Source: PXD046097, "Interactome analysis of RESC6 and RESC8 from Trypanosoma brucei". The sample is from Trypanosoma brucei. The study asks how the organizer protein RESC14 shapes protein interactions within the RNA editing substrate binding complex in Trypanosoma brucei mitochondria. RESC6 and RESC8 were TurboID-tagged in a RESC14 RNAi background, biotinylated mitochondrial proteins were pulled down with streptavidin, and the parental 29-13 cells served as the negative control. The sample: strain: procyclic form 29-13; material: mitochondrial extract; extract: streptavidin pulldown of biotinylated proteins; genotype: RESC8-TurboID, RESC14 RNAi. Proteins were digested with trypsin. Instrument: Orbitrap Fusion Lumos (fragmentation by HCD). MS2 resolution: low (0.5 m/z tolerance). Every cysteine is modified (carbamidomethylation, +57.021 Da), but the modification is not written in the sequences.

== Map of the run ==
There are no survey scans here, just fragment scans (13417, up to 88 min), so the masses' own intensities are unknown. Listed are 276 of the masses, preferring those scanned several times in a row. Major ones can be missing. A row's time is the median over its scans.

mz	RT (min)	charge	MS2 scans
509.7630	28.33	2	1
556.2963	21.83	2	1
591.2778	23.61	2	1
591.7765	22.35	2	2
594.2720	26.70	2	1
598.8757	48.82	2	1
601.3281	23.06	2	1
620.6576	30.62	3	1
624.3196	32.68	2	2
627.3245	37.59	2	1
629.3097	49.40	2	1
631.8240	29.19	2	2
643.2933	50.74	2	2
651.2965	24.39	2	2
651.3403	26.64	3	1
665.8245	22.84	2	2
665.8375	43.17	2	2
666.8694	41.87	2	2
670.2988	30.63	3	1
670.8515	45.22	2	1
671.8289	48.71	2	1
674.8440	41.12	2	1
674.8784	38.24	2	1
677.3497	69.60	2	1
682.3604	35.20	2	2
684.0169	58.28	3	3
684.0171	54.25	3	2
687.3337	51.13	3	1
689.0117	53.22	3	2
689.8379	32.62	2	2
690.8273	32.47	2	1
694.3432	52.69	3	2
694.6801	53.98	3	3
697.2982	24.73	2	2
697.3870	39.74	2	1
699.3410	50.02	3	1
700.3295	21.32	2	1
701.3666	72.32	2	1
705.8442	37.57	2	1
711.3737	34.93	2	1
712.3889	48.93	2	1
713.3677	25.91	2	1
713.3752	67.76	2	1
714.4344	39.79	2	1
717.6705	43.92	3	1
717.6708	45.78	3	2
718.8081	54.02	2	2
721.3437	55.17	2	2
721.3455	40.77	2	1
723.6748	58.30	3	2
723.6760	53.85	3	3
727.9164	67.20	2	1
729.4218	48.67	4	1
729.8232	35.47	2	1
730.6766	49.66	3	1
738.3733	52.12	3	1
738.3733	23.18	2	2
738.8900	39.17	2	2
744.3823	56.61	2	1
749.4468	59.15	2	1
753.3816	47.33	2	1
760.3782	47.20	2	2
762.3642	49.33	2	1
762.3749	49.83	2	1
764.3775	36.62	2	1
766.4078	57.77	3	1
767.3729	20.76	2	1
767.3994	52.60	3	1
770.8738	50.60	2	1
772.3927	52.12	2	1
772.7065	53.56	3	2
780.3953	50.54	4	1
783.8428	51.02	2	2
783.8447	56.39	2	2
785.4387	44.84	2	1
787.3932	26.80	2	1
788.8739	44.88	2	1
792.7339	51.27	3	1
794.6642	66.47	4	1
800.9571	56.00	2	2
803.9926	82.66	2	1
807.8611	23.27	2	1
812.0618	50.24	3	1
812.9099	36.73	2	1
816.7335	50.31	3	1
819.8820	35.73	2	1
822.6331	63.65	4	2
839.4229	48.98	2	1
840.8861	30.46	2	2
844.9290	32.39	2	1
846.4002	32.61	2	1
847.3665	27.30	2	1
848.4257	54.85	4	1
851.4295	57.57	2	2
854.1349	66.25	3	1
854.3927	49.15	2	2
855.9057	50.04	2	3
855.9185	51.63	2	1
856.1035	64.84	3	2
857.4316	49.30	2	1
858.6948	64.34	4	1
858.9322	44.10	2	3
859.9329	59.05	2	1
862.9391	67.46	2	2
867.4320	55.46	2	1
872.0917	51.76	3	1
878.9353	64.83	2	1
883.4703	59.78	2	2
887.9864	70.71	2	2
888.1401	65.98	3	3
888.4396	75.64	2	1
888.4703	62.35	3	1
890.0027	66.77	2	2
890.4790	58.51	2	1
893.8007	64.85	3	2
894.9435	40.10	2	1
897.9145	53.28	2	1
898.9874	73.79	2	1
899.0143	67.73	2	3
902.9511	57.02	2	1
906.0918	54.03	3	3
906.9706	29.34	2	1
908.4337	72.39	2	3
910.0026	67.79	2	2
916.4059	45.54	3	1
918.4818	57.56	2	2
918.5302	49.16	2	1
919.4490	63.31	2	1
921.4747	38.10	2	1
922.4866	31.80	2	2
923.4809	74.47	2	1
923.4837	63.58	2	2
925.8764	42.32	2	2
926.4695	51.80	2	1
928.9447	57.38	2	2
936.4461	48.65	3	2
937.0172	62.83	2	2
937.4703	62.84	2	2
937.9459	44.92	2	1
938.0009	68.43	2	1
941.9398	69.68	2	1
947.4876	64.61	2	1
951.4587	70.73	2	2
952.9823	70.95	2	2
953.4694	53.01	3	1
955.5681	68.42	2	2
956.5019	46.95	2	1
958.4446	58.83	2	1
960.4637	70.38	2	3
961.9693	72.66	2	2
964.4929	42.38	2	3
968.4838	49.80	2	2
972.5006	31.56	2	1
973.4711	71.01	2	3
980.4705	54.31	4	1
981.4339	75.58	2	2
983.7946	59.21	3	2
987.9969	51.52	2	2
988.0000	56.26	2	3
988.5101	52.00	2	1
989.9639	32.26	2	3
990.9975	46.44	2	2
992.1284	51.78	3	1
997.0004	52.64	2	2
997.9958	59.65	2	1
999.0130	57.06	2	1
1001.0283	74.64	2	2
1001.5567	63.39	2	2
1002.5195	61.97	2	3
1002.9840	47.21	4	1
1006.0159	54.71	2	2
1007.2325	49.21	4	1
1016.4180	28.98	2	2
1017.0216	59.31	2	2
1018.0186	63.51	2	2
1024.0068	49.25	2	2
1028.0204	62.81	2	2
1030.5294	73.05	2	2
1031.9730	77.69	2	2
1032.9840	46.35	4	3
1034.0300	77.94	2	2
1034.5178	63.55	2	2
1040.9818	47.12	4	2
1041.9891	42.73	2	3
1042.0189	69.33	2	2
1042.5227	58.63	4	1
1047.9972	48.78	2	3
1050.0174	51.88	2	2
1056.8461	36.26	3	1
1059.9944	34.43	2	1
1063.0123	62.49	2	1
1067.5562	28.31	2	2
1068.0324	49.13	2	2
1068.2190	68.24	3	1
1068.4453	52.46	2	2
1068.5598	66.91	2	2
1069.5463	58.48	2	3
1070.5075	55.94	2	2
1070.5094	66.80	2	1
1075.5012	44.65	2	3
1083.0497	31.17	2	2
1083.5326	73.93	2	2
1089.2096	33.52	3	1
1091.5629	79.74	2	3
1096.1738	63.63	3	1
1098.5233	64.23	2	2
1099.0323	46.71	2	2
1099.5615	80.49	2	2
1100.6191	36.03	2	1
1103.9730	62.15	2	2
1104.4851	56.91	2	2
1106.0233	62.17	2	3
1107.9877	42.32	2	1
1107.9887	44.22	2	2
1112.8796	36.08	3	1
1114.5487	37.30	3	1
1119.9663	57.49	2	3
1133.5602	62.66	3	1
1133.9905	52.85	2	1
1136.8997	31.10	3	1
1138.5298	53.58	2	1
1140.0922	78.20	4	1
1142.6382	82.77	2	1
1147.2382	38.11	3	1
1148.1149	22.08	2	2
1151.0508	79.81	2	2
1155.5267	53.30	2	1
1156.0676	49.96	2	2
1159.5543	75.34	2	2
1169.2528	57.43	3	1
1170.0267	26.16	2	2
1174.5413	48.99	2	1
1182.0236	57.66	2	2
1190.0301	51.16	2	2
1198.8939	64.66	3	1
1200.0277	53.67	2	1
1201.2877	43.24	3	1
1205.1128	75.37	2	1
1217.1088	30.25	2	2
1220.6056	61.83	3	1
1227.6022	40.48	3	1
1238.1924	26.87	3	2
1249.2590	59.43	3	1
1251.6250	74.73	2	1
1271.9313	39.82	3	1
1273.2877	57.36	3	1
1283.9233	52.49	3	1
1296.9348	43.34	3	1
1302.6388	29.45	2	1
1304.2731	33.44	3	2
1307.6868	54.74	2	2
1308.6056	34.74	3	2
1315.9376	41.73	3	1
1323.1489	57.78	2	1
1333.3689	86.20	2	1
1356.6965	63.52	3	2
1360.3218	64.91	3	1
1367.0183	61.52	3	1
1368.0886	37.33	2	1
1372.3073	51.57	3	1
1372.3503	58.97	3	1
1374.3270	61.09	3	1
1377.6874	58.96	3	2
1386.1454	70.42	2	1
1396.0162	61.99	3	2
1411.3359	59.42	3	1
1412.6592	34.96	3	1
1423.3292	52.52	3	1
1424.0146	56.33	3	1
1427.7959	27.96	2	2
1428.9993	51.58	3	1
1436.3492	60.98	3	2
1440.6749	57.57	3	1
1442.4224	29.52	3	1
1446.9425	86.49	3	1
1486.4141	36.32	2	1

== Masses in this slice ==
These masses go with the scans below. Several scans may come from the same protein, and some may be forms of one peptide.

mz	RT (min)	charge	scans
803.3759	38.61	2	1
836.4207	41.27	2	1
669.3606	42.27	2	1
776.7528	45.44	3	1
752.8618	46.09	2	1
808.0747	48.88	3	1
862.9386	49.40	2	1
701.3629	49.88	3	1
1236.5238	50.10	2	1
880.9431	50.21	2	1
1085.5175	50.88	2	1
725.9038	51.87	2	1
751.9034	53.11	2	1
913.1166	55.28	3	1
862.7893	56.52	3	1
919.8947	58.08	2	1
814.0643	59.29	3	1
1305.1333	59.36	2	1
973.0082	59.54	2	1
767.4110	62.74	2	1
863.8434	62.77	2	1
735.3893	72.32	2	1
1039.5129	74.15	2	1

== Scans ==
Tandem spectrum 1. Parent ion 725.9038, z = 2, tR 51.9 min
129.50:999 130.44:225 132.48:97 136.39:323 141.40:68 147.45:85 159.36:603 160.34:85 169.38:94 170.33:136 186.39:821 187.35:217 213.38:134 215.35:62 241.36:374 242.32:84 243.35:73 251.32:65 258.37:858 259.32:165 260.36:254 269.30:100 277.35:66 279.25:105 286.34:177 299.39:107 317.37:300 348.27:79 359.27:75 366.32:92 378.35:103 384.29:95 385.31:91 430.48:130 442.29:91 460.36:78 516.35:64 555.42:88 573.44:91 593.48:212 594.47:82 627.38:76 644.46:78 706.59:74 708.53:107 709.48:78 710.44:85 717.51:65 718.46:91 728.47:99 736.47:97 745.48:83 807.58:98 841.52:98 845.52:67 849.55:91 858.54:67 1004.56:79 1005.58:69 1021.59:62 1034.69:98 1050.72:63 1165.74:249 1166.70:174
Proposed sequence: WVDDKTIYLGKL
Est. probability: 0.99
Protein: Reiske iron-sulfur protein, mitochondrial (Tb09.211.4700, Q38D40)
Peak identities: 260.36 y2 +KL, 317.37 y3 +G, 430.48 y4 +L, 593.48 y5 +Y, 706.59 y6 +I, 807.58 y7 +T, 1050.72 y9 +DK, 1165.74 y10 +D, 286.34 b2 +WV, 516.35 b4 +DD, 644.46 b5 +K, 745.48 b6 +T, 858.54 b7 +I, 1021.59 b8 +Y, 299.39 y3-H2O, 269.30 b2-NH3, 384.29 b3-NH3, 627.38 b5-NH3, 728.47 b6-NH3, 841.52 b7-NH3, 1004.56 b8-NH3, 258.37 a2, 136.39 immonium Y, 594.47 y5 iso1, 1166.70 y10 iso1

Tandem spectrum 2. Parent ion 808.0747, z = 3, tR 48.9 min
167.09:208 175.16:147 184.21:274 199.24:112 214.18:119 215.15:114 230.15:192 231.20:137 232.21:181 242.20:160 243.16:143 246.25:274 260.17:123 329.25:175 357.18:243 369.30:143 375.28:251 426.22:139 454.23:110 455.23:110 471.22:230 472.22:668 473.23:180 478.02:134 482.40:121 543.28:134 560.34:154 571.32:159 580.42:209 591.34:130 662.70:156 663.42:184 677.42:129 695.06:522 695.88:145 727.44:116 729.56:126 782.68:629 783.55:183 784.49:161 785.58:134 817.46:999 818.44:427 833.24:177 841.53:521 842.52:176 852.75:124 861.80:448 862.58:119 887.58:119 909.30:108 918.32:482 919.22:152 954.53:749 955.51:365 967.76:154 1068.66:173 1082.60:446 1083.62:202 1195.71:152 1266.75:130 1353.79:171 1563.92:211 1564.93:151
Proposed sequence: QMNDVLGTPLSALKHPETDEAR
Est. probability: 0.99
Protein: Reiske iron-sulfur protein, mitochondrial (Tb09.211.4700, Q38D40)
Peak identities: 175.16 y1 +R, 246.25 y2 +A, 375.28 y3 +E, 591.34 y5 +TD, 817.46 y7 +PE, 954.53 y8 +H, 478.02 y8 2+, 1082.60 y9 +K, 1195.71 y10 +L, 1266.75 y11 +A, 1353.79 y12 +S, 677.42 y12 2+, 1563.92 y14 +PL, 782.68 y14 2+, 833.24 y15 2+ +T, 861.80 y16 2+ +G, 918.32 y17 2+ +L, 967.76 y18 2+ +V, 260.17 b2 +QM, 242.20 b2-H2O, 471.22 b4-H2O, 472.22 b4-NH3, 571.32 b5-NH3, 841.53 b8-H2O, 232.21 a2, 560.34 a5, 357.18 b3-NH3 or y3-H2O, 473.23 b4-NH3 iso1, 818.44 y7 iso1, 842.52 b8-H2O iso1, 955.51 y8 iso1, 1083.62 y9 iso1, 1564.93 y14 iso1

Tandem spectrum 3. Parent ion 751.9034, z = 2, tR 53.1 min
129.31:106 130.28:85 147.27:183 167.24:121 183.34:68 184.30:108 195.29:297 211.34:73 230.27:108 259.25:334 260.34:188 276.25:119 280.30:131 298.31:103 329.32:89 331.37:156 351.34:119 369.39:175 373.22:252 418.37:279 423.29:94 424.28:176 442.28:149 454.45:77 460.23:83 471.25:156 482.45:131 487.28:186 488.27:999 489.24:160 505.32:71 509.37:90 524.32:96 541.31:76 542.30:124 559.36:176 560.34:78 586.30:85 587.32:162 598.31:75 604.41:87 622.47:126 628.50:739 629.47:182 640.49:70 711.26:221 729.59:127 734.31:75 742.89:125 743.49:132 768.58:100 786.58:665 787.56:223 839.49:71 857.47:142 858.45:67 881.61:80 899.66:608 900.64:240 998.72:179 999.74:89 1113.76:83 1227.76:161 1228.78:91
Proposed sequence: QM[Oxidation]NDVLGTPLSALK
Est. probability: 0.99
Protein: Reiske iron-sulfur protein, mitochondrial (Tb09.211.4700, Q38D40)
Peak identities: 147.27 y1 +K, 260.34 y2 +L, 331.37 y3 +A, 418.37 y4 +S, 628.50 y6 +PL, 729.59 y7 +T, 786.58 y8 +G, 899.66 y9 +L, 998.72 y10 +V, 1113.76 y11 +D, 1227.76 y12 +N, 276.25 b2 +QM[Oxidation], 505.32 b4 +ND, 604.41 b5 +V, 768.58 y8-H2O, 881.61 y9-H2O, 259.25 b2-NH3, 373.22 b3-NH3, 487.28 b4-H2O, 488.27 b4-NH3, 586.30 b5-H2O, 587.32 b5-NH3, 857.47 b8-H2O, 742.89 parent-H2O 2+, 489.24 b4-NH3 iso1, 629.47 y6 iso1, 787.56 y8 iso1, 900.64 y9 iso1, 999.74 y10 iso1, 1228.78 y12 iso1

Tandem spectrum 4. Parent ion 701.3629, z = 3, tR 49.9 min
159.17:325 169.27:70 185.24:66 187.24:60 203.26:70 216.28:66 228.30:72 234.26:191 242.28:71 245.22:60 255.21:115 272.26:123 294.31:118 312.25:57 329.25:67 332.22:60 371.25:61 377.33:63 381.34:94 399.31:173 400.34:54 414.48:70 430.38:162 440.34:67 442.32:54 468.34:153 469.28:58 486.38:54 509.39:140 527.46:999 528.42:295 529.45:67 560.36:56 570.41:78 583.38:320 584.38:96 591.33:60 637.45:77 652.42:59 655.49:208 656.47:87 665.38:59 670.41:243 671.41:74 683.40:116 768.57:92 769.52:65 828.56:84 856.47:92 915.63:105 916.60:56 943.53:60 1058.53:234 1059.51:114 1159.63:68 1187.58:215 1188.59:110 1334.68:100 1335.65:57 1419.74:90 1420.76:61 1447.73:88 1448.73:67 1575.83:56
Proposed sequence: DRPVN[Deamidated]SWSDEFLKPPVSK
Est. probability: 0.95
Protein: Reiske iron-sulfur protein, mitochondrial (Tb09.211.4700, Q38D40)
Peak identities: 234.26 y2 +SK, 430.38 y4 +PV, 527.46 y5 +P, 655.49 y6 +K, 768.57 y7 +L, 915.63 y8 +F, 1159.63 y10 +DE, 272.26 b2 +DR, 185.24 b3 2+ +P, 468.34 b4 +V, 583.38 b5 +N[Deamidated], 670.41 b6 +S, 856.47 b7 +W, 943.53 b8 +S, 1058.53 b9 +D, 1187.58 b10 +E, 1334.68 b11 +F, 1447.73 b12 +L, 1575.83 b13 +K, 509.39 y5-H2O, 637.45 y6-H2O, 255.21 b2-NH3, 652.42 b6-H2O, 440.34 a4, 1419.74 a12, 159.17 immonium W, 469.28 b4 iso1, 528.42 y5 iso1, 584.38 b5 iso1, 656.47 y6 iso1, 671.41 b6 iso1, 916.60 y8 iso1, 1059.51 b9 iso1, 1188.59 b10 iso1, 1335.65 b11 iso1, 1448.73 b12 iso1

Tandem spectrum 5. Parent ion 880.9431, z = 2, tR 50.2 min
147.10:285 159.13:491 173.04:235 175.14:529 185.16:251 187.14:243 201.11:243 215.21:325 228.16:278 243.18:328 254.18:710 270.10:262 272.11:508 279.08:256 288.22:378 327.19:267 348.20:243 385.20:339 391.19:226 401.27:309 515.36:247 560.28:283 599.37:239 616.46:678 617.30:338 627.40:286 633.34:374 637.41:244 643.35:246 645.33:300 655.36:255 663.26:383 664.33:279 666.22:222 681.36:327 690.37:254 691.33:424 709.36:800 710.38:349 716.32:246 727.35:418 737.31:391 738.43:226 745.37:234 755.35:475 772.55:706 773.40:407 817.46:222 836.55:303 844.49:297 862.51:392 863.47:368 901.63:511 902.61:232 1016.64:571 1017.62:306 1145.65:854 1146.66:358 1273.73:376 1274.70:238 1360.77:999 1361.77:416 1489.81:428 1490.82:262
Proposed sequence: GTIESQEDEGVTNLLR
Est. probability: 0.99
Protein: Uncharacterized protein (Tb07.5F10.50, Q57UR7)
Peak identities: 175.14 y1 +R, 288.22 y2 +L, 515.36 y4 +NL, 616.46 y5 +T, 772.55 y7 +GV, 901.63 y8 +E, 1016.64 y9 +D, 1145.65 y10 +E, 1273.73 y11 +Q, 637.41 y11 2+, 1360.77 y12 +S, 1489.81 y13 +E, 159.13 b2 +GT, 272.11 b3 +I, 401.27 b4 +E, 745.37 b7 +SQE, 254.18 b3-H2O, 599.37 b6-NH3, 727.35 b7-H2O, 617.30 y5 iso1, 773.40 y7 iso1, 902.61 y8 iso1, 1017.62 y9 iso1, 1146.66 y10 iso1, 1274.70 y11 iso1, 1361.77 y12 iso1, 1490.82 y13 iso1

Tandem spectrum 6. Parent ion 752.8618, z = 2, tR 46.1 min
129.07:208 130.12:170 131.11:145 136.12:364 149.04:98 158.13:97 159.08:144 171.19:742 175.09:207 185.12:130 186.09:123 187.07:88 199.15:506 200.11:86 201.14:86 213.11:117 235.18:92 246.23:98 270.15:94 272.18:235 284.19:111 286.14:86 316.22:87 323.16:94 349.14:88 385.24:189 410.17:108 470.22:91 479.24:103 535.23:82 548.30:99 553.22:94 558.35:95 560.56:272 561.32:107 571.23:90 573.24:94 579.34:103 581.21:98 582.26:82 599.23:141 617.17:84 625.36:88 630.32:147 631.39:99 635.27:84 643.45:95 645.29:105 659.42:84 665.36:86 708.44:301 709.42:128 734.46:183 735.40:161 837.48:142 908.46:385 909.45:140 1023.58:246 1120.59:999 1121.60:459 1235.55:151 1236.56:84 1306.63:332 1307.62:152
Proposed sequence: VVADPDAECYLPR
Est. probability: 0.99
Protein: Trypanosoma Tc-38 (p38) protein domain-containing protein (Tb10.70.3030, Q38BH8)
Peak identities: 175.09 y1 +R, 272.18 y2 +P, 548.30 y4 +YL, 708.44 y5 +C, 837.48 y6 +E, 908.46 y7 +A, 1023.58 y8 +D, 1120.59 y9 +P, 1235.55 y10 +D, 1306.63 y11 +A, 199.15 b2 +VV, 270.15 b3 +A, 158.13 y1-NH3, 579.34 b6-H2O, 171.19 a2, 385.24 y3 or b4, 136.12 immonium Y, 709.42 y5 iso1, 909.45 y7 iso1, 1121.60 y9 iso1, 1236.56 y10 iso1, 1307.62 y11 iso1

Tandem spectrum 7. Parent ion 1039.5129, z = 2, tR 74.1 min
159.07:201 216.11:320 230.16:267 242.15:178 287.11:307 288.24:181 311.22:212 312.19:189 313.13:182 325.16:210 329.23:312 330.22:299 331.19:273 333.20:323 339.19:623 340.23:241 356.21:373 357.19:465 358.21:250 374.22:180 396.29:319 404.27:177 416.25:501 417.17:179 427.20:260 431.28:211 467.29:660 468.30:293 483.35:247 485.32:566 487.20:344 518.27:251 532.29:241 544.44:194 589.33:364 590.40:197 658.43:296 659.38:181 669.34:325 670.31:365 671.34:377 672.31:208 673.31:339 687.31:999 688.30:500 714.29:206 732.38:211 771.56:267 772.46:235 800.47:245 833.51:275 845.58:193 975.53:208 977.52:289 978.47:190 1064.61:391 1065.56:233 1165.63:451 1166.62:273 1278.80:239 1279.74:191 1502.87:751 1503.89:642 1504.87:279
Proposed sequence: SGAAASMPGMMDTVLNLGLNK
Est. probability: 0.99
Protein: Pyruvate, phosphate dikinase (Tb11.02.4150, Q385E1)
Peak identities: 374.22 y3 +LNK, 431.28 y4 +G, 544.44 y5 +L, 658.43 y6 +N, 771.56 y7 +L, 1502.87 y14, 216.11 b3 +SGA, 287.11 b4 +A, 358.21 b5 +A, 673.31 b8 +SMP, 356.21 y3-H2O, 357.19 y3-NH3, 427.20 b6-H2O, 1503.89 y14 iso1

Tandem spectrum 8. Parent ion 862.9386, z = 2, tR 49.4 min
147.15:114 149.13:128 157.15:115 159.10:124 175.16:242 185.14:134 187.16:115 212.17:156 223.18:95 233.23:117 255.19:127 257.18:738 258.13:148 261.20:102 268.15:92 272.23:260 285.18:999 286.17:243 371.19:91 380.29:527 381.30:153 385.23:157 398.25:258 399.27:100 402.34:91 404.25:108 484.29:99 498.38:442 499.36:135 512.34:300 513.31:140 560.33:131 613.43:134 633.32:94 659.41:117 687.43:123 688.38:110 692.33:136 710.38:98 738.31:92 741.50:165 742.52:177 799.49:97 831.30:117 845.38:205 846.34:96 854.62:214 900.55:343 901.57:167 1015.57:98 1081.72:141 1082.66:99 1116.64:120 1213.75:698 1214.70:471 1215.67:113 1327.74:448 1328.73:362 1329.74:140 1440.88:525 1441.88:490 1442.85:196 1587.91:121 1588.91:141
Proposed sequence: HFINPTDSAEDIIPR
Est. probability: 0.99
Protein: Trypanosoma Tc-38 (p38) protein domain-containing protein (Tb10.70.3030, Q38BH8)
Peak identities: 175.16 y1 +R, 272.23 y2 +P, 385.23 y3 +I, 498.38 y4 +I, 613.43 y5 +D, 742.52 y6 +E, 900.55 y8 +SA, 1015.57 y9 +D, 1116.64 y10 +T, 1213.75 y11 +P, 1327.74 y12 +N, 1440.88 y13 +I, 1587.91 y14 +F, 285.18 b2 +HF, 398.25 b3 +I, 512.34 b4 +N, 710.38 b6 +PT, 157.15 y1-H2O, 255.19 y2-NH3, 380.29 b3-H2O, 692.33 b6-H2O, 257.18 a2, 484.29 a4, 381.30 b3-H2O iso1, 499.36 y4 iso1, 901.57 y8 iso1, 1214.70 y11 iso1, 1328.73 y12 iso1, 1441.88 y13 iso1, 1588.91 y14 iso1

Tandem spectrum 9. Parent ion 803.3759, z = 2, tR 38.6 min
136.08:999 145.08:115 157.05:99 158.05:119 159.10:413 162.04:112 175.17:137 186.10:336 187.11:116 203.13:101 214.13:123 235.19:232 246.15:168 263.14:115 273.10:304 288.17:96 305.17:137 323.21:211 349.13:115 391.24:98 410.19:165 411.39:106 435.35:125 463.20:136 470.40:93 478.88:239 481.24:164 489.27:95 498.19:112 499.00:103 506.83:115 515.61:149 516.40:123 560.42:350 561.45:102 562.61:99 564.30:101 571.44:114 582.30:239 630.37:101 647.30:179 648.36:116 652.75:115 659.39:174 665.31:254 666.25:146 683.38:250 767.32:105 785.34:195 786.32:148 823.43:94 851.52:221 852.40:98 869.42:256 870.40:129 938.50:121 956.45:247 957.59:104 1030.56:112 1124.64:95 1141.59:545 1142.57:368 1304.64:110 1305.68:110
Proposed sequence: not identified

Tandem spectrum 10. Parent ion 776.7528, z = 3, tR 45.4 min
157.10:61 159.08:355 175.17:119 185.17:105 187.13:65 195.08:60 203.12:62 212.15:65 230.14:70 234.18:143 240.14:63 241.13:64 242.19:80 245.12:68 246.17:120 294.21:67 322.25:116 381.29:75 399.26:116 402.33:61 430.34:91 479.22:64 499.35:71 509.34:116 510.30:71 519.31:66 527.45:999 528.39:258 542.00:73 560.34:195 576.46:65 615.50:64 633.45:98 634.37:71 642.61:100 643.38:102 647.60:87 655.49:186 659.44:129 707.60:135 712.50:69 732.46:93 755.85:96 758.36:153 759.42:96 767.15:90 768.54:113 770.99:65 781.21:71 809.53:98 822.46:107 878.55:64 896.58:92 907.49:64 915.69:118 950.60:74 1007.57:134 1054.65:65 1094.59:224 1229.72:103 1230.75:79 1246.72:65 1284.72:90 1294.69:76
Compared with scan 4, this peptide measures about 226.17 Da heavier. Recurring here: scan 4's y2, y4, y5, y6 and y7. Moved by the same mass: that scan's b5 to 809.53 (b7 here), b6 to 896.58 (b8 here), b9 to 1284.72 (b11 here).
Proposed sequence: VKDRPVNSWSDEFLKPPVSK
Est. probability: 0.99
Protein: Reiske iron-sulfur protein, mitochondrial (Tb09.211.4700, Q38D40)
Peak identities: 234.18 y2 +SK, 430.34 y4 +PV, 527.45 y5 +P, 655.49 y6 +K, 768.54 y7 +L, 1246.72 y11, 499.35 b4, 809.53 b7 +PVN, 896.58 b8 +S, 542.00 b9 2+ +W, 1284.72 b11 +SD, 707.60 b12 2+ +E, 781.21 b13 2+ +F, 509.34 y5-H2O, 1229.72 y11-NH3, 878.55 b8-H2O, 576.46 b10-H2O 2+, 1054.65 a9, 915.69 y8 or y16 2+, 770.99 parent-H2O 3+, 159.08 immonium W, 528.39 y5 iso1, 1230.75 y11-NH3 iso1

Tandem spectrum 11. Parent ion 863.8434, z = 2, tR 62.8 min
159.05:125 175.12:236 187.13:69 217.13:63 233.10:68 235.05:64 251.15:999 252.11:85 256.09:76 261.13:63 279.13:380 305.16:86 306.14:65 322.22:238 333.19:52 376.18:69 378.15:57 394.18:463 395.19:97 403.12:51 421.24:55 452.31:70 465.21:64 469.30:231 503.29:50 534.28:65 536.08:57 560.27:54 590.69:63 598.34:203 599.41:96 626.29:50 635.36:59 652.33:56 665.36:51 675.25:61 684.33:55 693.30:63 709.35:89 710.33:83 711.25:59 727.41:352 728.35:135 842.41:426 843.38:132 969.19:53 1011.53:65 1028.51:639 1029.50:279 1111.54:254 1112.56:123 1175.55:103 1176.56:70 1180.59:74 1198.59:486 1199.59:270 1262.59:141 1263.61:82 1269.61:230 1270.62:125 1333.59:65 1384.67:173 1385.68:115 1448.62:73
Proposed sequence: DYDASM[Oxidation]WDEEFFR
Est. probability: 0.99
Protein: Reiske iron-sulfur protein, mitochondrial (Tb09.211.4700, Q38D40)
Peak identities: 175.12 y1 +R, 322.22 y2 +F, 469.30 y3 +F, 598.34 y4 +E, 727.41 y5 +E, 842.41 y6 +D, 1028.51 y7 +W, 1175.55 y8 +M[Oxidation], 1262.59 y9 +S, 1333.59 y10 +A, 1448.62 y11 +D, 279.13 b2 +DY, 394.18 b3 +D, 465.21 b4 +A, 305.16 y2-NH3, 452.31 y3-NH3, 709.35 y5-H2O, 1011.53 y7-NH3, 261.13 b2-H2O, 376.18 b3-H2O, 534.28 b5-H2O, 1111.54 b9-H2O, 251.15 a2, 159.05 immonium W, 395.19 b3 iso1, 599.41 y4 iso1, 728.35 y5 iso1, 843.38 y6 iso1, 1029.50 y7 iso1, 1112.56 b9-H2O iso1, 1176.56 y8 iso1, 1263.61 y9 iso1

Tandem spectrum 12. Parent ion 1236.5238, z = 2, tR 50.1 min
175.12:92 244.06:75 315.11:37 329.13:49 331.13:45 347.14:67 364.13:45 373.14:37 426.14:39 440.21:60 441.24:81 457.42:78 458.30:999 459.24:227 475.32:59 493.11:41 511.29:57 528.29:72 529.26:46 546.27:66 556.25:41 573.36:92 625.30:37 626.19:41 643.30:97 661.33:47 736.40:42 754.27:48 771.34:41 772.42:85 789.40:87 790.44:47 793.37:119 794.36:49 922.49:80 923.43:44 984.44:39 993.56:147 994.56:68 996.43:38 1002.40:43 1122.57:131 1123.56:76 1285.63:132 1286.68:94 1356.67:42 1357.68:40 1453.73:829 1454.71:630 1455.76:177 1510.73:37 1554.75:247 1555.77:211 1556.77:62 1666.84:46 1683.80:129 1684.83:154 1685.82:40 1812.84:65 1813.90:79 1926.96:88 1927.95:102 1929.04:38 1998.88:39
Proposed sequence: SGSDQANEETPAYEAEGYDPWR
Est. probability: 0.99
Protein: Chaperone protein DNAJ, putative (Tb07.15M23.340, Q57Y63)
Peak identities: 175.12 y1 +R, 458.30 y3 +PW, 573.36 y4 +D, 736.40 y5 +Y, 793.37 y6 +G, 922.49 y7 +E, 993.56 y8 +A, 1122.57 y9 +E, 1285.63 y10 +Y, 1356.67 y11 +A, 1453.73 y12 +P, 1554.75 y13 +T, 1683.80 y14 +E, 1812.84 y15 +E, 1926.96 y16 +N, 347.14 b4, 475.32 b5 +Q, 546.27 b6 +A, 789.40 b8 +NE, 441.24 y3-NH3, 556.25 y4-NH3, 1666.84 y14-NH3, 329.13 b4-H2O, 528.29 b6-H2O, 643.30 b7-NH3, 771.34 b8-H2O, 772.42 b8-NH3, 1002.40 b10-NH3, 459.24 y3 iso1, 790.44 b8 iso1, 794.36 y6 iso1, 923.43 y7 iso1, 994.56 y8 iso1, 1123.56 y9 iso1, 1286.68 y10 iso1, 1357.68 y11 iso1, 1454.71 y12 iso1, 1555.77 y13 iso1, 1684.83 y14 iso1, 1813.90 y15 iso1, 1927.95 y16 iso1

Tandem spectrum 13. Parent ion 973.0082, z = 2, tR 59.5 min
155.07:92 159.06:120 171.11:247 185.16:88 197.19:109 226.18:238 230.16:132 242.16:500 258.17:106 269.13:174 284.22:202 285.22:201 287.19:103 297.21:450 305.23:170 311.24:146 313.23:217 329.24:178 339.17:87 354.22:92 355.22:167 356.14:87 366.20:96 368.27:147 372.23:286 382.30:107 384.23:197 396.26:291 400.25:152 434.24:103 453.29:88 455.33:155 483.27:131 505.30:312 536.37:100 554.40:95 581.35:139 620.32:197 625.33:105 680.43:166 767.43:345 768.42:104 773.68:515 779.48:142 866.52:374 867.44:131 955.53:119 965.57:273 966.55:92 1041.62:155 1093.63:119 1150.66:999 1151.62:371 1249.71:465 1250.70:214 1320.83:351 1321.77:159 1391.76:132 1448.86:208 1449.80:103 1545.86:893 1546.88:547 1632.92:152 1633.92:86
Proposed sequence: GLAASPGAAVGQVVFDAESAK
Est. probability: 0.99
Protein: Pyruvate, phosphate dikinase (Tb11.02.4150, Q385E1)
Peak identities: 305.23 y3 +SAK, 434.24 y4 +E, 505.30 y5 +A, 620.32 y6 +D, 767.43 y7 +F, 866.52 y8 +V, 965.57 y9 +V, 1093.63 y10 +Q, 1150.66 y11 +G, 1249.71 y12 +V, 1320.83 y13 +A, 1391.76 y14 +A, 1448.86 y15 +G, 1545.86 y16 +P, 773.68 y16 2+, 1632.92 y17 +S, 171.11 b2 +GL, 242.16 b3 +A, 313.23 b4 +A, 400.25 b5 +S, 554.40 b7 +PG, 625.33 b8 +A, 287.19 y3-H2O, 382.30 b5-H2O, 536.37 b7-H2O, 372.23 a5, 768.42 y7 iso1, 867.44 y8 iso1, 966.55 y9 iso1, 1151.62 y11 iso1, 1250.70 y12 iso1, 1321.77 y13 iso1, 1449.80 y15 iso1, 1546.88 y16 iso1, 1633.92 y17 iso1

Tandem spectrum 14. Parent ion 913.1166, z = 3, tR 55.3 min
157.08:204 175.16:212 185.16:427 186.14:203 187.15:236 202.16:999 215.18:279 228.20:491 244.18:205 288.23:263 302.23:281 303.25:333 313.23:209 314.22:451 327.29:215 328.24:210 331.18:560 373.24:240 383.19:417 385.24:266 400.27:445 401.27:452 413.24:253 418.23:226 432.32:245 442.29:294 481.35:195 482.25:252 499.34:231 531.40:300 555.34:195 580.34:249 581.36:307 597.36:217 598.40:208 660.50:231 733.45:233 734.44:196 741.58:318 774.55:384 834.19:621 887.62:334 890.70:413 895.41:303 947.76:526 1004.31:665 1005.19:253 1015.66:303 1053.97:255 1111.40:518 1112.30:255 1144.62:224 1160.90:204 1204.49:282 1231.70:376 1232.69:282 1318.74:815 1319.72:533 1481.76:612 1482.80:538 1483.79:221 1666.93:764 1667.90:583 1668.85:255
Proposed sequence: SNESVDVLNLGQYSSEQLNEVERK
Est. probability: 0.99
Protein: Flagellum targeting protein kharon1 (Tb10.6k15.1500, Q38A80)
Peak identities: 303.25 y2 +RK, 432.32 y3 +E, 531.40 y4 +V, 660.50 y5 +E, 774.55 y6 +N, 887.62 y7 +L, 1015.66 y8 +Q, 1144.62 y9 +E, 1231.70 y10 +S, 1318.74 y11 +S, 1481.76 y12 +Y, 741.58 y12 2+, 1666.93 y14 +GQ, 834.19 y14 2+, 890.70 y15 2+ +L, 947.76 y16 2+ +N, 1004.31 y17 2+ +L, 1053.97 y18 2+ +V, 1111.40 y19 2+ +D, 1160.90 y20 2+ +V, 1204.49 y21 2+ +S, 202.16 b2 +SN, 331.18 b3 +E, 418.23 b4 +S, 185.16 b2-NH3, 313.23 b3-H2O, 314.22 b3-NH3, 499.34 b5-H2O or y8-H2O 2+, 1232.69 y10 iso1, 1319.72 y11 iso1, 1482.80 y12 iso1, 1667.90 y14 iso1

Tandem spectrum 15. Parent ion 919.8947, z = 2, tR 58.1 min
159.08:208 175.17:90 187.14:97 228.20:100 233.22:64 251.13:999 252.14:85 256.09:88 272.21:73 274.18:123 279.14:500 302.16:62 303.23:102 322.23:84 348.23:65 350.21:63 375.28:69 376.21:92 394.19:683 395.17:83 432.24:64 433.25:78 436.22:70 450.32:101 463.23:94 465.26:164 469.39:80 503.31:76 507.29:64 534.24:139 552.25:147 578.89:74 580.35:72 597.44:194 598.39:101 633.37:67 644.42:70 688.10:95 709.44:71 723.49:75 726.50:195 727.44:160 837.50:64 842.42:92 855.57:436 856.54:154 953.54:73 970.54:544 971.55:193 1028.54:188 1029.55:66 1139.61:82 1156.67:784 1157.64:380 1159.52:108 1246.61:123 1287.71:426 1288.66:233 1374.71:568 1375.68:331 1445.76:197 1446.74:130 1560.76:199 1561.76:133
Compared with scan 11, the neutral mass is about 112.10 Da heavier. The peaks in common include scan 11's b2, b3 and b4. Moved by the same mass: scan 11's y8 to 1287.71 (y9 here), y9 to 1374.71 (y10 here), y10 to 1445.76 (y11 here), y11 to 1560.76 (y12 here).
Proposed sequence: DYDASMWDEEFFRK
Est. probability: 0.99
Protein: Reiske iron-sulfur protein, mitochondrial (Tb09.211.4700, Q38D40)
Peak identities: 303.23 y2 +RK, 450.32 y3 +F, 597.44 y4 +F, 726.50 y5 +E, 855.57 y6 +E, 970.54 y7 +D, 1156.67 y8 +W, 578.89 y8 2+, 1287.71 y9 +M, 644.42 y9 2+, 1374.71 y10 +S, 688.10 y10 2+, 1445.76 y11 +A, 723.49 y11 2+, 1560.76 y12 +D, 279.14 b2 +DY, 394.19 b3 +D, 465.26 b4 +A, 552.25 b5 +S, 432.24 y3-H2O, 433.25 y3-NH3, 580.35 y4-NH3, 709.44 y5-NH3, 837.50 y6-H2O, 953.54 y7-NH3, 1139.61 y8-NH3, 376.21 b3-H2O, 534.24 b5-H2O, 251.13 a2, 159.08 immonium W, 395.17 b3 iso1, 598.39 y4 iso1, 856.54 y6 iso1, 971.55 y7 iso1, 1157.64 y8 iso1, 1288.66 y9 iso1, 1375.68 y10 iso1, 1446.74 y11 iso1, 1561.76 y12 iso1

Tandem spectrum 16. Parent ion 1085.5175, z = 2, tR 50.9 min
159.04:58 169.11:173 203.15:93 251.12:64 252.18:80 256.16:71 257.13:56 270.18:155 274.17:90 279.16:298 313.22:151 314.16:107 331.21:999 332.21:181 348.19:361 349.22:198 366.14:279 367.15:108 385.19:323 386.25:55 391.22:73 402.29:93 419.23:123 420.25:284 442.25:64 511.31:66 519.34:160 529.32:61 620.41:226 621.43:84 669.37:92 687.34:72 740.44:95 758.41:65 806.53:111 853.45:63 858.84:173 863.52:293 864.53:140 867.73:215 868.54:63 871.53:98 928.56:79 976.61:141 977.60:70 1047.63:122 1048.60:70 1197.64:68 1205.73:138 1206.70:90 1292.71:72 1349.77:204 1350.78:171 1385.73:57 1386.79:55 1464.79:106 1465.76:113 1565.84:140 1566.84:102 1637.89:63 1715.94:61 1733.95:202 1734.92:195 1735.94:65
Proposed sequence: unknown

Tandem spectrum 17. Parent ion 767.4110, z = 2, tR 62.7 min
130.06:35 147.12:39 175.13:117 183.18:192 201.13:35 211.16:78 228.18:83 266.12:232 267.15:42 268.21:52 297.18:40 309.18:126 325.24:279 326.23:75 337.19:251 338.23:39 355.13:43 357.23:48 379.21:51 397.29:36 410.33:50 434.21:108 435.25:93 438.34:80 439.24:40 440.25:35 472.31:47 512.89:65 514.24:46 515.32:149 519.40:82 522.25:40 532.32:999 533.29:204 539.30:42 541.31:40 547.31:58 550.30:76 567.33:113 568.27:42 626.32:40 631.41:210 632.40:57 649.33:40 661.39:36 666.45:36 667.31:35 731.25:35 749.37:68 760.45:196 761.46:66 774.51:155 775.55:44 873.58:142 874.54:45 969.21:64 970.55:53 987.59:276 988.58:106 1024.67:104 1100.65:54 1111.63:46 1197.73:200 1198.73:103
Proposed sequence: [Gln->pyro-Glu]-QGPAPLNLEVPPYR
Est. probability: 0.99
Protein: Reiske iron-sulfur protein, mitochondrial (Tb09.211.4700, Q38D40)
Peak identities: 175.13 y1 +R, 338.23 y2 +Y, 435.25 y3 +P, 532.32 y4 +P, 631.41 y5 +V, 760.45 y6 +E, 873.58 y7 +L, 987.59 y8 +N, 1100.65 y9 +L, 1197.73 y10 +P, 266.12 b3 +[Gln->pyro-Glu]-QGP, 337.19 b4 +A, 434.21 b5 +P, 547.31 b6 +L, 661.39 b7 +N, 774.51 b8 +L, 514.24 y4-H2O, 515.32 y4-NH3, 970.55 y8-NH3, 309.18 a4, 519.40 a6, 533.29 y4 iso1, 632.40 y5 iso1, 761.46 y6 iso1, 775.55 b8 iso1, 874.54 y7 iso1, 988.58 y8 iso1, 1198.73 y10 iso1

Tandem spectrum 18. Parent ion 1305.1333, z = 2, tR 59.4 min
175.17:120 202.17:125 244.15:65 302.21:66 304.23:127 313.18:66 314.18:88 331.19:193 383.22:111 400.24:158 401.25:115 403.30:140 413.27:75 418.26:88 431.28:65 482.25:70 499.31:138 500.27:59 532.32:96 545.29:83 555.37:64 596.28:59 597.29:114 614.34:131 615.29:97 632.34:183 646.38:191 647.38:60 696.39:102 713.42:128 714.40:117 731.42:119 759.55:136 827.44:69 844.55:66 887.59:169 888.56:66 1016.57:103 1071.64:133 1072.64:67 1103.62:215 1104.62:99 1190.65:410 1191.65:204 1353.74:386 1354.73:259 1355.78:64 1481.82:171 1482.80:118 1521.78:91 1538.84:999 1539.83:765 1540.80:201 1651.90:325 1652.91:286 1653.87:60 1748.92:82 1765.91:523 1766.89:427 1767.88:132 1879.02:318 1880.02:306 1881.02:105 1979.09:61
Relative to scan 14, this peptide measures about 128.08 Da lighter. The peaks in common include scan 14's b2, b3 and b4. Moved by the same mass: that scan's y2 to 175.17 (y1 here), y3 to 304.23 (y2 here), y4 to 403.30 (y3 here), y5 to 532.32 (y4 here), y6 to 646.38 (y5 here).
Proposed sequence: SNESVDVLNLGQYSSEQLNEVER
Est. probability: 0.99
Protein: Flagellum targeting protein kharon1 (Tb10.6k15.1500, Q38A80)
Peak identities: 175.17 y1 +R, 304.23 y2 +E, 403.30 y3 +V, 532.32 y4 +E, 646.38 y5 +N, 759.55 y6 +L, 887.59 y7 +Q, 1016.57 y8 +E, 1103.62 y9 +S, 1190.65 y10 +S, 1353.74 y11 +Y, 1481.82 y12 +Q, 1538.84 y13 +G, 1651.90 y14 +L, 1765.91 y15 +N, 1879.02 y16 +L, 202.17 b2 +SN, 331.19 b3 +E, 418.26 b4 +S, 632.34 b6 +VD, 731.42 b7 +V, 844.55 b8 +L, 1071.64 b10 +NL, 1521.78 y13-NH3, 1748.92 y15-NH3, 313.18 b3-H2O, 314.18 b3-NH3, 400.24 b4-H2O, 499.31 b5-H2O, 614.34 b6-H2O, 713.42 b7-H2O, 827.44 b8-NH3, 647.38 y5 iso1, 888.56 y7 iso1, 1072.64 b10 iso1, 1104.62 y9 iso1, 1191.65 y10 iso1, 1354.73 y11 iso1, 1482.80 y12 iso1, 1539.83 y13 iso1, 1652.91 y14 iso1, 1766.89 y15 iso1, 1880.02 y16 iso1

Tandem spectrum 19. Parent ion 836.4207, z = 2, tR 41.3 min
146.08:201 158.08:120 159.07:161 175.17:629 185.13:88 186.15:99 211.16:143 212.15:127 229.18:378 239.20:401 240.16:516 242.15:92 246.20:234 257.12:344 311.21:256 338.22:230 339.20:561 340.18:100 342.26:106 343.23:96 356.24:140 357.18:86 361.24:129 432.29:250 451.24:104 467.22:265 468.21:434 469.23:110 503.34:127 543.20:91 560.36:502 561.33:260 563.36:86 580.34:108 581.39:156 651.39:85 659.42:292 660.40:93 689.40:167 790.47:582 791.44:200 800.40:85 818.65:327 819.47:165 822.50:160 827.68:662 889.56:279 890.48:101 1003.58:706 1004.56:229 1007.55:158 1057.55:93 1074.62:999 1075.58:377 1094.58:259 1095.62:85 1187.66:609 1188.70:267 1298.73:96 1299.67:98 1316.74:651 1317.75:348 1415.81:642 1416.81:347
Proposed sequence: QQVELANVTQEAADR
Est. probability: 0.99
Protein: Uncharacterized protein (Tb10.70.6570, Q38C95)
Peak identities: 175.17 y1 +R, 361.24 y3 +AD, 432.29 y4 +A, 561.33 y5 +E, 689.40 y6 +Q, 790.47 y7 +T, 889.56 y8 +V, 1003.58 y9 +N, 1074.62 y10 +A, 1187.66 y11 +L, 1316.74 y12 +E, 1415.81 y13 +V, 257.12 b2 +QQ, 356.24 b3 +V, 158.08 y1-NH3, 1057.55 y10-NH3, 1298.73 y12-H2O, 1299.67 y12-NH3, 239.20 b2-H2O, 240.16 b2-NH3, 338.22 b3-H2O, 339.20 b3-NH3, 467.22 b4-H2O, 468.21 b4-NH3, 580.34 b5-H2O, 581.39 b5-NH3, 651.39 b6-H2O, 1094.58 b10-NH3, 229.18 a2, 827.68 parent-H2O 2+, 469.23 b4-NH3 iso1, 791.44 y7 iso1, 890.48 y8 iso1, 1004.56 y9 iso1, 1075.58 y10 iso1, 1095.62 b10-NH3 iso1, 1188.70 y11 iso1, 1317.75 y12 iso1, 1416.81 y13 iso1

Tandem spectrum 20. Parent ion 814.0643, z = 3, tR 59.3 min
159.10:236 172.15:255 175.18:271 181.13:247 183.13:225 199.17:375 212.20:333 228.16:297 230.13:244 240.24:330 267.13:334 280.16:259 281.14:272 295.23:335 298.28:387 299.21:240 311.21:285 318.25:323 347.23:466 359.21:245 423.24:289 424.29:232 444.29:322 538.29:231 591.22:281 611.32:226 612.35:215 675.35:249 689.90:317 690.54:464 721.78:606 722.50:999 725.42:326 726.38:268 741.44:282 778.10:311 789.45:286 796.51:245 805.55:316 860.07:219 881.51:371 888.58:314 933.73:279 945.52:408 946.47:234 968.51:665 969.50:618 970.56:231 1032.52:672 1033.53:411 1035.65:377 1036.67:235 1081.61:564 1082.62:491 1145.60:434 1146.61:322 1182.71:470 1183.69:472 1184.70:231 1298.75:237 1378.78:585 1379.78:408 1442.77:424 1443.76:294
Proposed sequence: LSGPGYFFEPTVLSGVNHDTM[Oxidation]R
Est. probability: 0.99
Protein: Aldehyde dehydrogenase, putative (Tb10.70.0630, Q38AY7)
Peak identities: 175.18 y1 +R, 423.24 y3 +TM[Oxidation], 212.20 y3 2+, 538.29 y4 +D, 675.35 y5 +H, 789.45 y6 +N, 888.58 y7 +V, 945.52 y8 +G, 1032.52 y9 +S, 1145.60 y10 +L, 1442.77 y13 +PTV, 721.78 y13 2+, 860.07 y15 2+ +FE, 933.73 y16 2+ +F, 183.13 b2-H2O, 240.24 b3-H2O, 230.13 a3, 946.47 y8 iso1, 1033.53 y9 iso1, 1146.61 y10 iso1, 1443.76 y13 iso1

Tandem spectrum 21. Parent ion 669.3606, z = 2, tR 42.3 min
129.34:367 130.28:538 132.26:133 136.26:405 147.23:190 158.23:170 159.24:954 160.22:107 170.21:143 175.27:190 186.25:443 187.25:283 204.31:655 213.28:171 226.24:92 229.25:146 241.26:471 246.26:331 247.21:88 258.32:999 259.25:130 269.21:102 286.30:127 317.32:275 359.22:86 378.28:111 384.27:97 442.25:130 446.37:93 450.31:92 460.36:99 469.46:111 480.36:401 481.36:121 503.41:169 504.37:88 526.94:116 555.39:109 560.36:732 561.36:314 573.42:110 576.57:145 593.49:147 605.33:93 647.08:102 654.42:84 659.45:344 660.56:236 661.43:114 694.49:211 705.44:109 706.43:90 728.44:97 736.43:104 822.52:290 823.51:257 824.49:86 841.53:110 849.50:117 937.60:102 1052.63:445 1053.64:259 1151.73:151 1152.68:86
Relative to scan 1, the neutral mass is about 113.09 Da lighter. Shared peaks include that scan's b2. Moved by the same mass: that scan's y2 to 147.23 (y1 here), y3 to 204.31 (y2 here), y4 to 317.32 (y3 here), y5 to 480.36 (y4 here), y6 to 593.49 (y5 here).
Proposed sequence: WVDDKTIYLGK
Est. probability: 0.99
Protein: Reiske iron-sulfur protein, mitochondrial (Tb09.211.4700, Q38D40)
Peak identities: 147.23 y1 +K, 204.31 y2 +G, 317.32 y3 +L, 480.36 y4 +Y, 593.49 y5 +I, 694.49 y6 +T, 822.52 y7 +K, 937.60 y8 +D, 469.46 y8 2+, 1052.63 y9 +D, 526.94 y9 2+, 1151.73 y10 +V, 576.57 y10 2+, 286.30 b2 +WV, 186.25 y2-H2O, 728.44 b6-NH3, 841.53 b7-NH3, 258.32 a2, 136.26 immonium Y, 481.36 y4 iso1, 1053.64 y9 iso1, 1152.68 y10 iso1

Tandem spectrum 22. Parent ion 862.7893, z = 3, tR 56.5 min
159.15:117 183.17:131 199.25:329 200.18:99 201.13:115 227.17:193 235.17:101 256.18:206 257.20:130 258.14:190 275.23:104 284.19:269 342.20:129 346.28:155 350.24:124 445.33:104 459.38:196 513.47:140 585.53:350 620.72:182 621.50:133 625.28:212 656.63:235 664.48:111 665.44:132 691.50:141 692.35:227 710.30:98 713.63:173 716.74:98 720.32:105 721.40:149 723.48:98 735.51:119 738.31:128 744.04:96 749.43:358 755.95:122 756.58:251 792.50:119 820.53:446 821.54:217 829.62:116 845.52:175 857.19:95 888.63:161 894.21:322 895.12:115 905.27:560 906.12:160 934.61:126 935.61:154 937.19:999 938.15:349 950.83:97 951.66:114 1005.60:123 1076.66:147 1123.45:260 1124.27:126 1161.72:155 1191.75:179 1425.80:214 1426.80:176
Proposed sequence: LLDPPLHEFVPHDAAAQFELAQK
Est. probability: 0.99
Protein: Pyruvate, phosphate dikinase (Tb11.02.4150, Q385E1)
Peak identities: 275.23 y2 +QK, 346.28 y3 +A, 459.38 y4 +L, 735.51 y6 +FE, 934.61 y8 +AQ, 1005.60 y9 +A, 1076.66 y10 +A, 1191.75 y11 +D, 1425.80 y13 +PH, 713.63 y13 2+, 1123.45 y20 2+, 749.43 y20 3+, 227.17 b2 +LL, 342.20 b3 +D, 1161.72 b10, 755.95 b13 2+ +PHD, 710.30 b19 3+, 258.14 y2-NH3, 845.52 y7-H2O, 199.25 a2, 857.19 parent-H2O 3+, 1426.80 y13 iso1

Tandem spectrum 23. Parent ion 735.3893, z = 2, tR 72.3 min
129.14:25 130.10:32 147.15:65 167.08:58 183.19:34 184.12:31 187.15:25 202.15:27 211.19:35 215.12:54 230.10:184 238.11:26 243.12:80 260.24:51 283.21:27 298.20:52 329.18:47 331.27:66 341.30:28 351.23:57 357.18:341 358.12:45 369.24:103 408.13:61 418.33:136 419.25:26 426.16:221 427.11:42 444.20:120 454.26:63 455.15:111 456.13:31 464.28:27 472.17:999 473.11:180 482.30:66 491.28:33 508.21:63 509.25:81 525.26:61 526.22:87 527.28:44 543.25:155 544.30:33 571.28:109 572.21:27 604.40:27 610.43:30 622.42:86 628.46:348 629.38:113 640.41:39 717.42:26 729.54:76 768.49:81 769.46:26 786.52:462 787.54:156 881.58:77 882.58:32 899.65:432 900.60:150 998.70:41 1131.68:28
Compared with scan 3, the neutral mass is about 33.03 Da lighter. The peaks in common include scan 3's y2, y3, y4, y6, y7, y8, y9 and y10. Moved by the same mass: that scan's b2 to 243.12, b4 to 472.17, b5 to 571.28.
Proposed sequence: [Gln->pyro-Glu]-QMNDVLGTPLSALK
Est. probability: 0.99
Protein: Reiske iron-sulfur protein, mitochondrial (Tb09.211.4700, Q38D40)
Peak identities: 147.15 y1 +K, 260.24 y2 +L, 331.27 y3 +A, 418.33 y4 +S, 628.46 y6 +PL, 729.54 y7 +T, 786.52 y8 +G, 899.65 y9 +L, 998.70 y10 +V, 243.12 b2 +[Gln->pyro-Glu]-QM, 357.18 b3 +N, 472.17 b4 +D, 571.28 b5 +V, 129.14 y1-H2O, 130.10 y1-NH3, 610.43 y6-H2O, 768.49 y8-H2O, 881.58 y9-H2O, 454.26 b4-H2O, 455.15 b4-NH3, 215.12 a2, 329.18 a3, 444.20 a4, 543.25 a5, 358.12 b3 iso1, 419.25 y4 iso1, 456.13 b4-NH3 iso1, 473.11 b4 iso1, 572.21 b5 iso1, 629.38 y6 iso1, 787.54 y8 iso1, 900.60 y9 iso1

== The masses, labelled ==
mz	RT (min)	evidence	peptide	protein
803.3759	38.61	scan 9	not assigned	-
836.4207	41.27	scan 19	QQVELANVTQEAADR	Uncharacterized protein (Q38C95)
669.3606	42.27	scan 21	WVDDKTIYLGK	Reiske iron-sulfur protein, mitochondrial (Q38D40)
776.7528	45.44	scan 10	VKDRPVNSWSDEFLKPPVSK	Reiske iron-sulfur protein, mitochondrial (Q38D40)
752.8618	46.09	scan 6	VVADPDAECYLPR	Trypanosoma Tc-38 (p38) protein domain-containing protein (Q38BH8)
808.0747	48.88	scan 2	QMNDVLGTPLSALKHPETDEAR	Reiske iron-sulfur protein, mitochondrial (Q38D40)
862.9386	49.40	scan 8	HFINPTDSAEDIIPR	Trypanosoma Tc-38 (p38) protein domain-containing protein (Q38BH8)
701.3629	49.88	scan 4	DRPVN[Deamidated]SWSDEFLKPPVSK	Reiske iron-sulfur protein, mitochondrial (Q38D40)
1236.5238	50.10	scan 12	SGSDQANEETPAYEAEGYDPWR	Tb07.15M23.340
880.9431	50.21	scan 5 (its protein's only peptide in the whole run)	GTIESQEDEGVTNLLR	Tb07.5F10.50 (rests on one peptide)
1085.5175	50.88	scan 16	not assigned	-
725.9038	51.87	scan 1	WVDDKTIYLGKL	Reiske iron-sulfur protein, mitochondrial (Q38D40)
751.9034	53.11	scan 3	QM[Oxidation]NDVLGTPLSALK	Reiske iron-sulfur protein, mitochondrial (Q38D40)
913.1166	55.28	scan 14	SNESVDVLNLGQYSSEQLNEVERK	Flagellum targeting protein kharon1 (Q38A80)
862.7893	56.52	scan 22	LLDPPLHEFVPHDAAAQFELAQK	Pyruvate, phosphate dikinase (Q385E1)
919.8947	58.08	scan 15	DYDASMWDEEFFRK	Reiske iron-sulfur protein, mitochondrial (Q38D40)
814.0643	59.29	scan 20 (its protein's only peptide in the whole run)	LSGPGYFFEPTVLSGVNHDTM[Oxidation]R	Aldehyde dehydrogenase, putative (Q38AY7) (rests on one peptide)
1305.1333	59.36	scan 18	SNESVDVLNLGQYSSEQLNEVER	Flagellum targeting protein kharon1 (Q38A80)
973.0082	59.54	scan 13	GLAASPGAAVGQVVFDAESAK	Pyruvate, phosphate dikinase (Q385E1)
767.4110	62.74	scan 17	[Gln->pyro-Glu]-QGPAPLNLEVPPYR	Reiske iron-sulfur protein, mitochondrial (Q38D40)
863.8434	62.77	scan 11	DYDASM[Oxidation]WDEEFFR	Reiske iron-sulfur protein, mitochondrial (Q38D40)
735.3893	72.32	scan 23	[Gln->pyro-Glu]-QMNDVLGTPLSALK	Reiske iron-sulfur protein, mitochondrial (Q38D40)
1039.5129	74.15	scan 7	SGAAASMPGMMDTVLNLGLNK	Pyruvate, phosphate dikinase (Q385E1)

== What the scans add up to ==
- Scans 1, 2, 3, 4, 10, 11, 15, 17, 21 and 23: 9 peptides of Reiske iron-sulfur protein, mitochondrial (Tb09.211.4700, Q38D40). These scans cover residues 33-52, 102-115, 203-224 and 272-297 of its 297 residues.
- Scans 6 and 8: 2 peptides of Trypanosoma Tc-38 (p38) protein domain-containing protein (Tb10.70.3030, Q38BH8). These scans cover residues 92-106 and 116-128 of its 309 residues.
- Scans 7, 13 and 22: 3 peptides of Pyruvate, phosphate dikinase (Tb11.02.4150, Q385E1). These scans cover residues 98-118, 423-443 and 644-666 of its 913 residues.
- Scans 14 and 18: 2 peptides of Flagellum targeting protein kharon1 (Tb10.6k15.1500, Q38A80). These scans cover residues 226-249 of its 411 residues.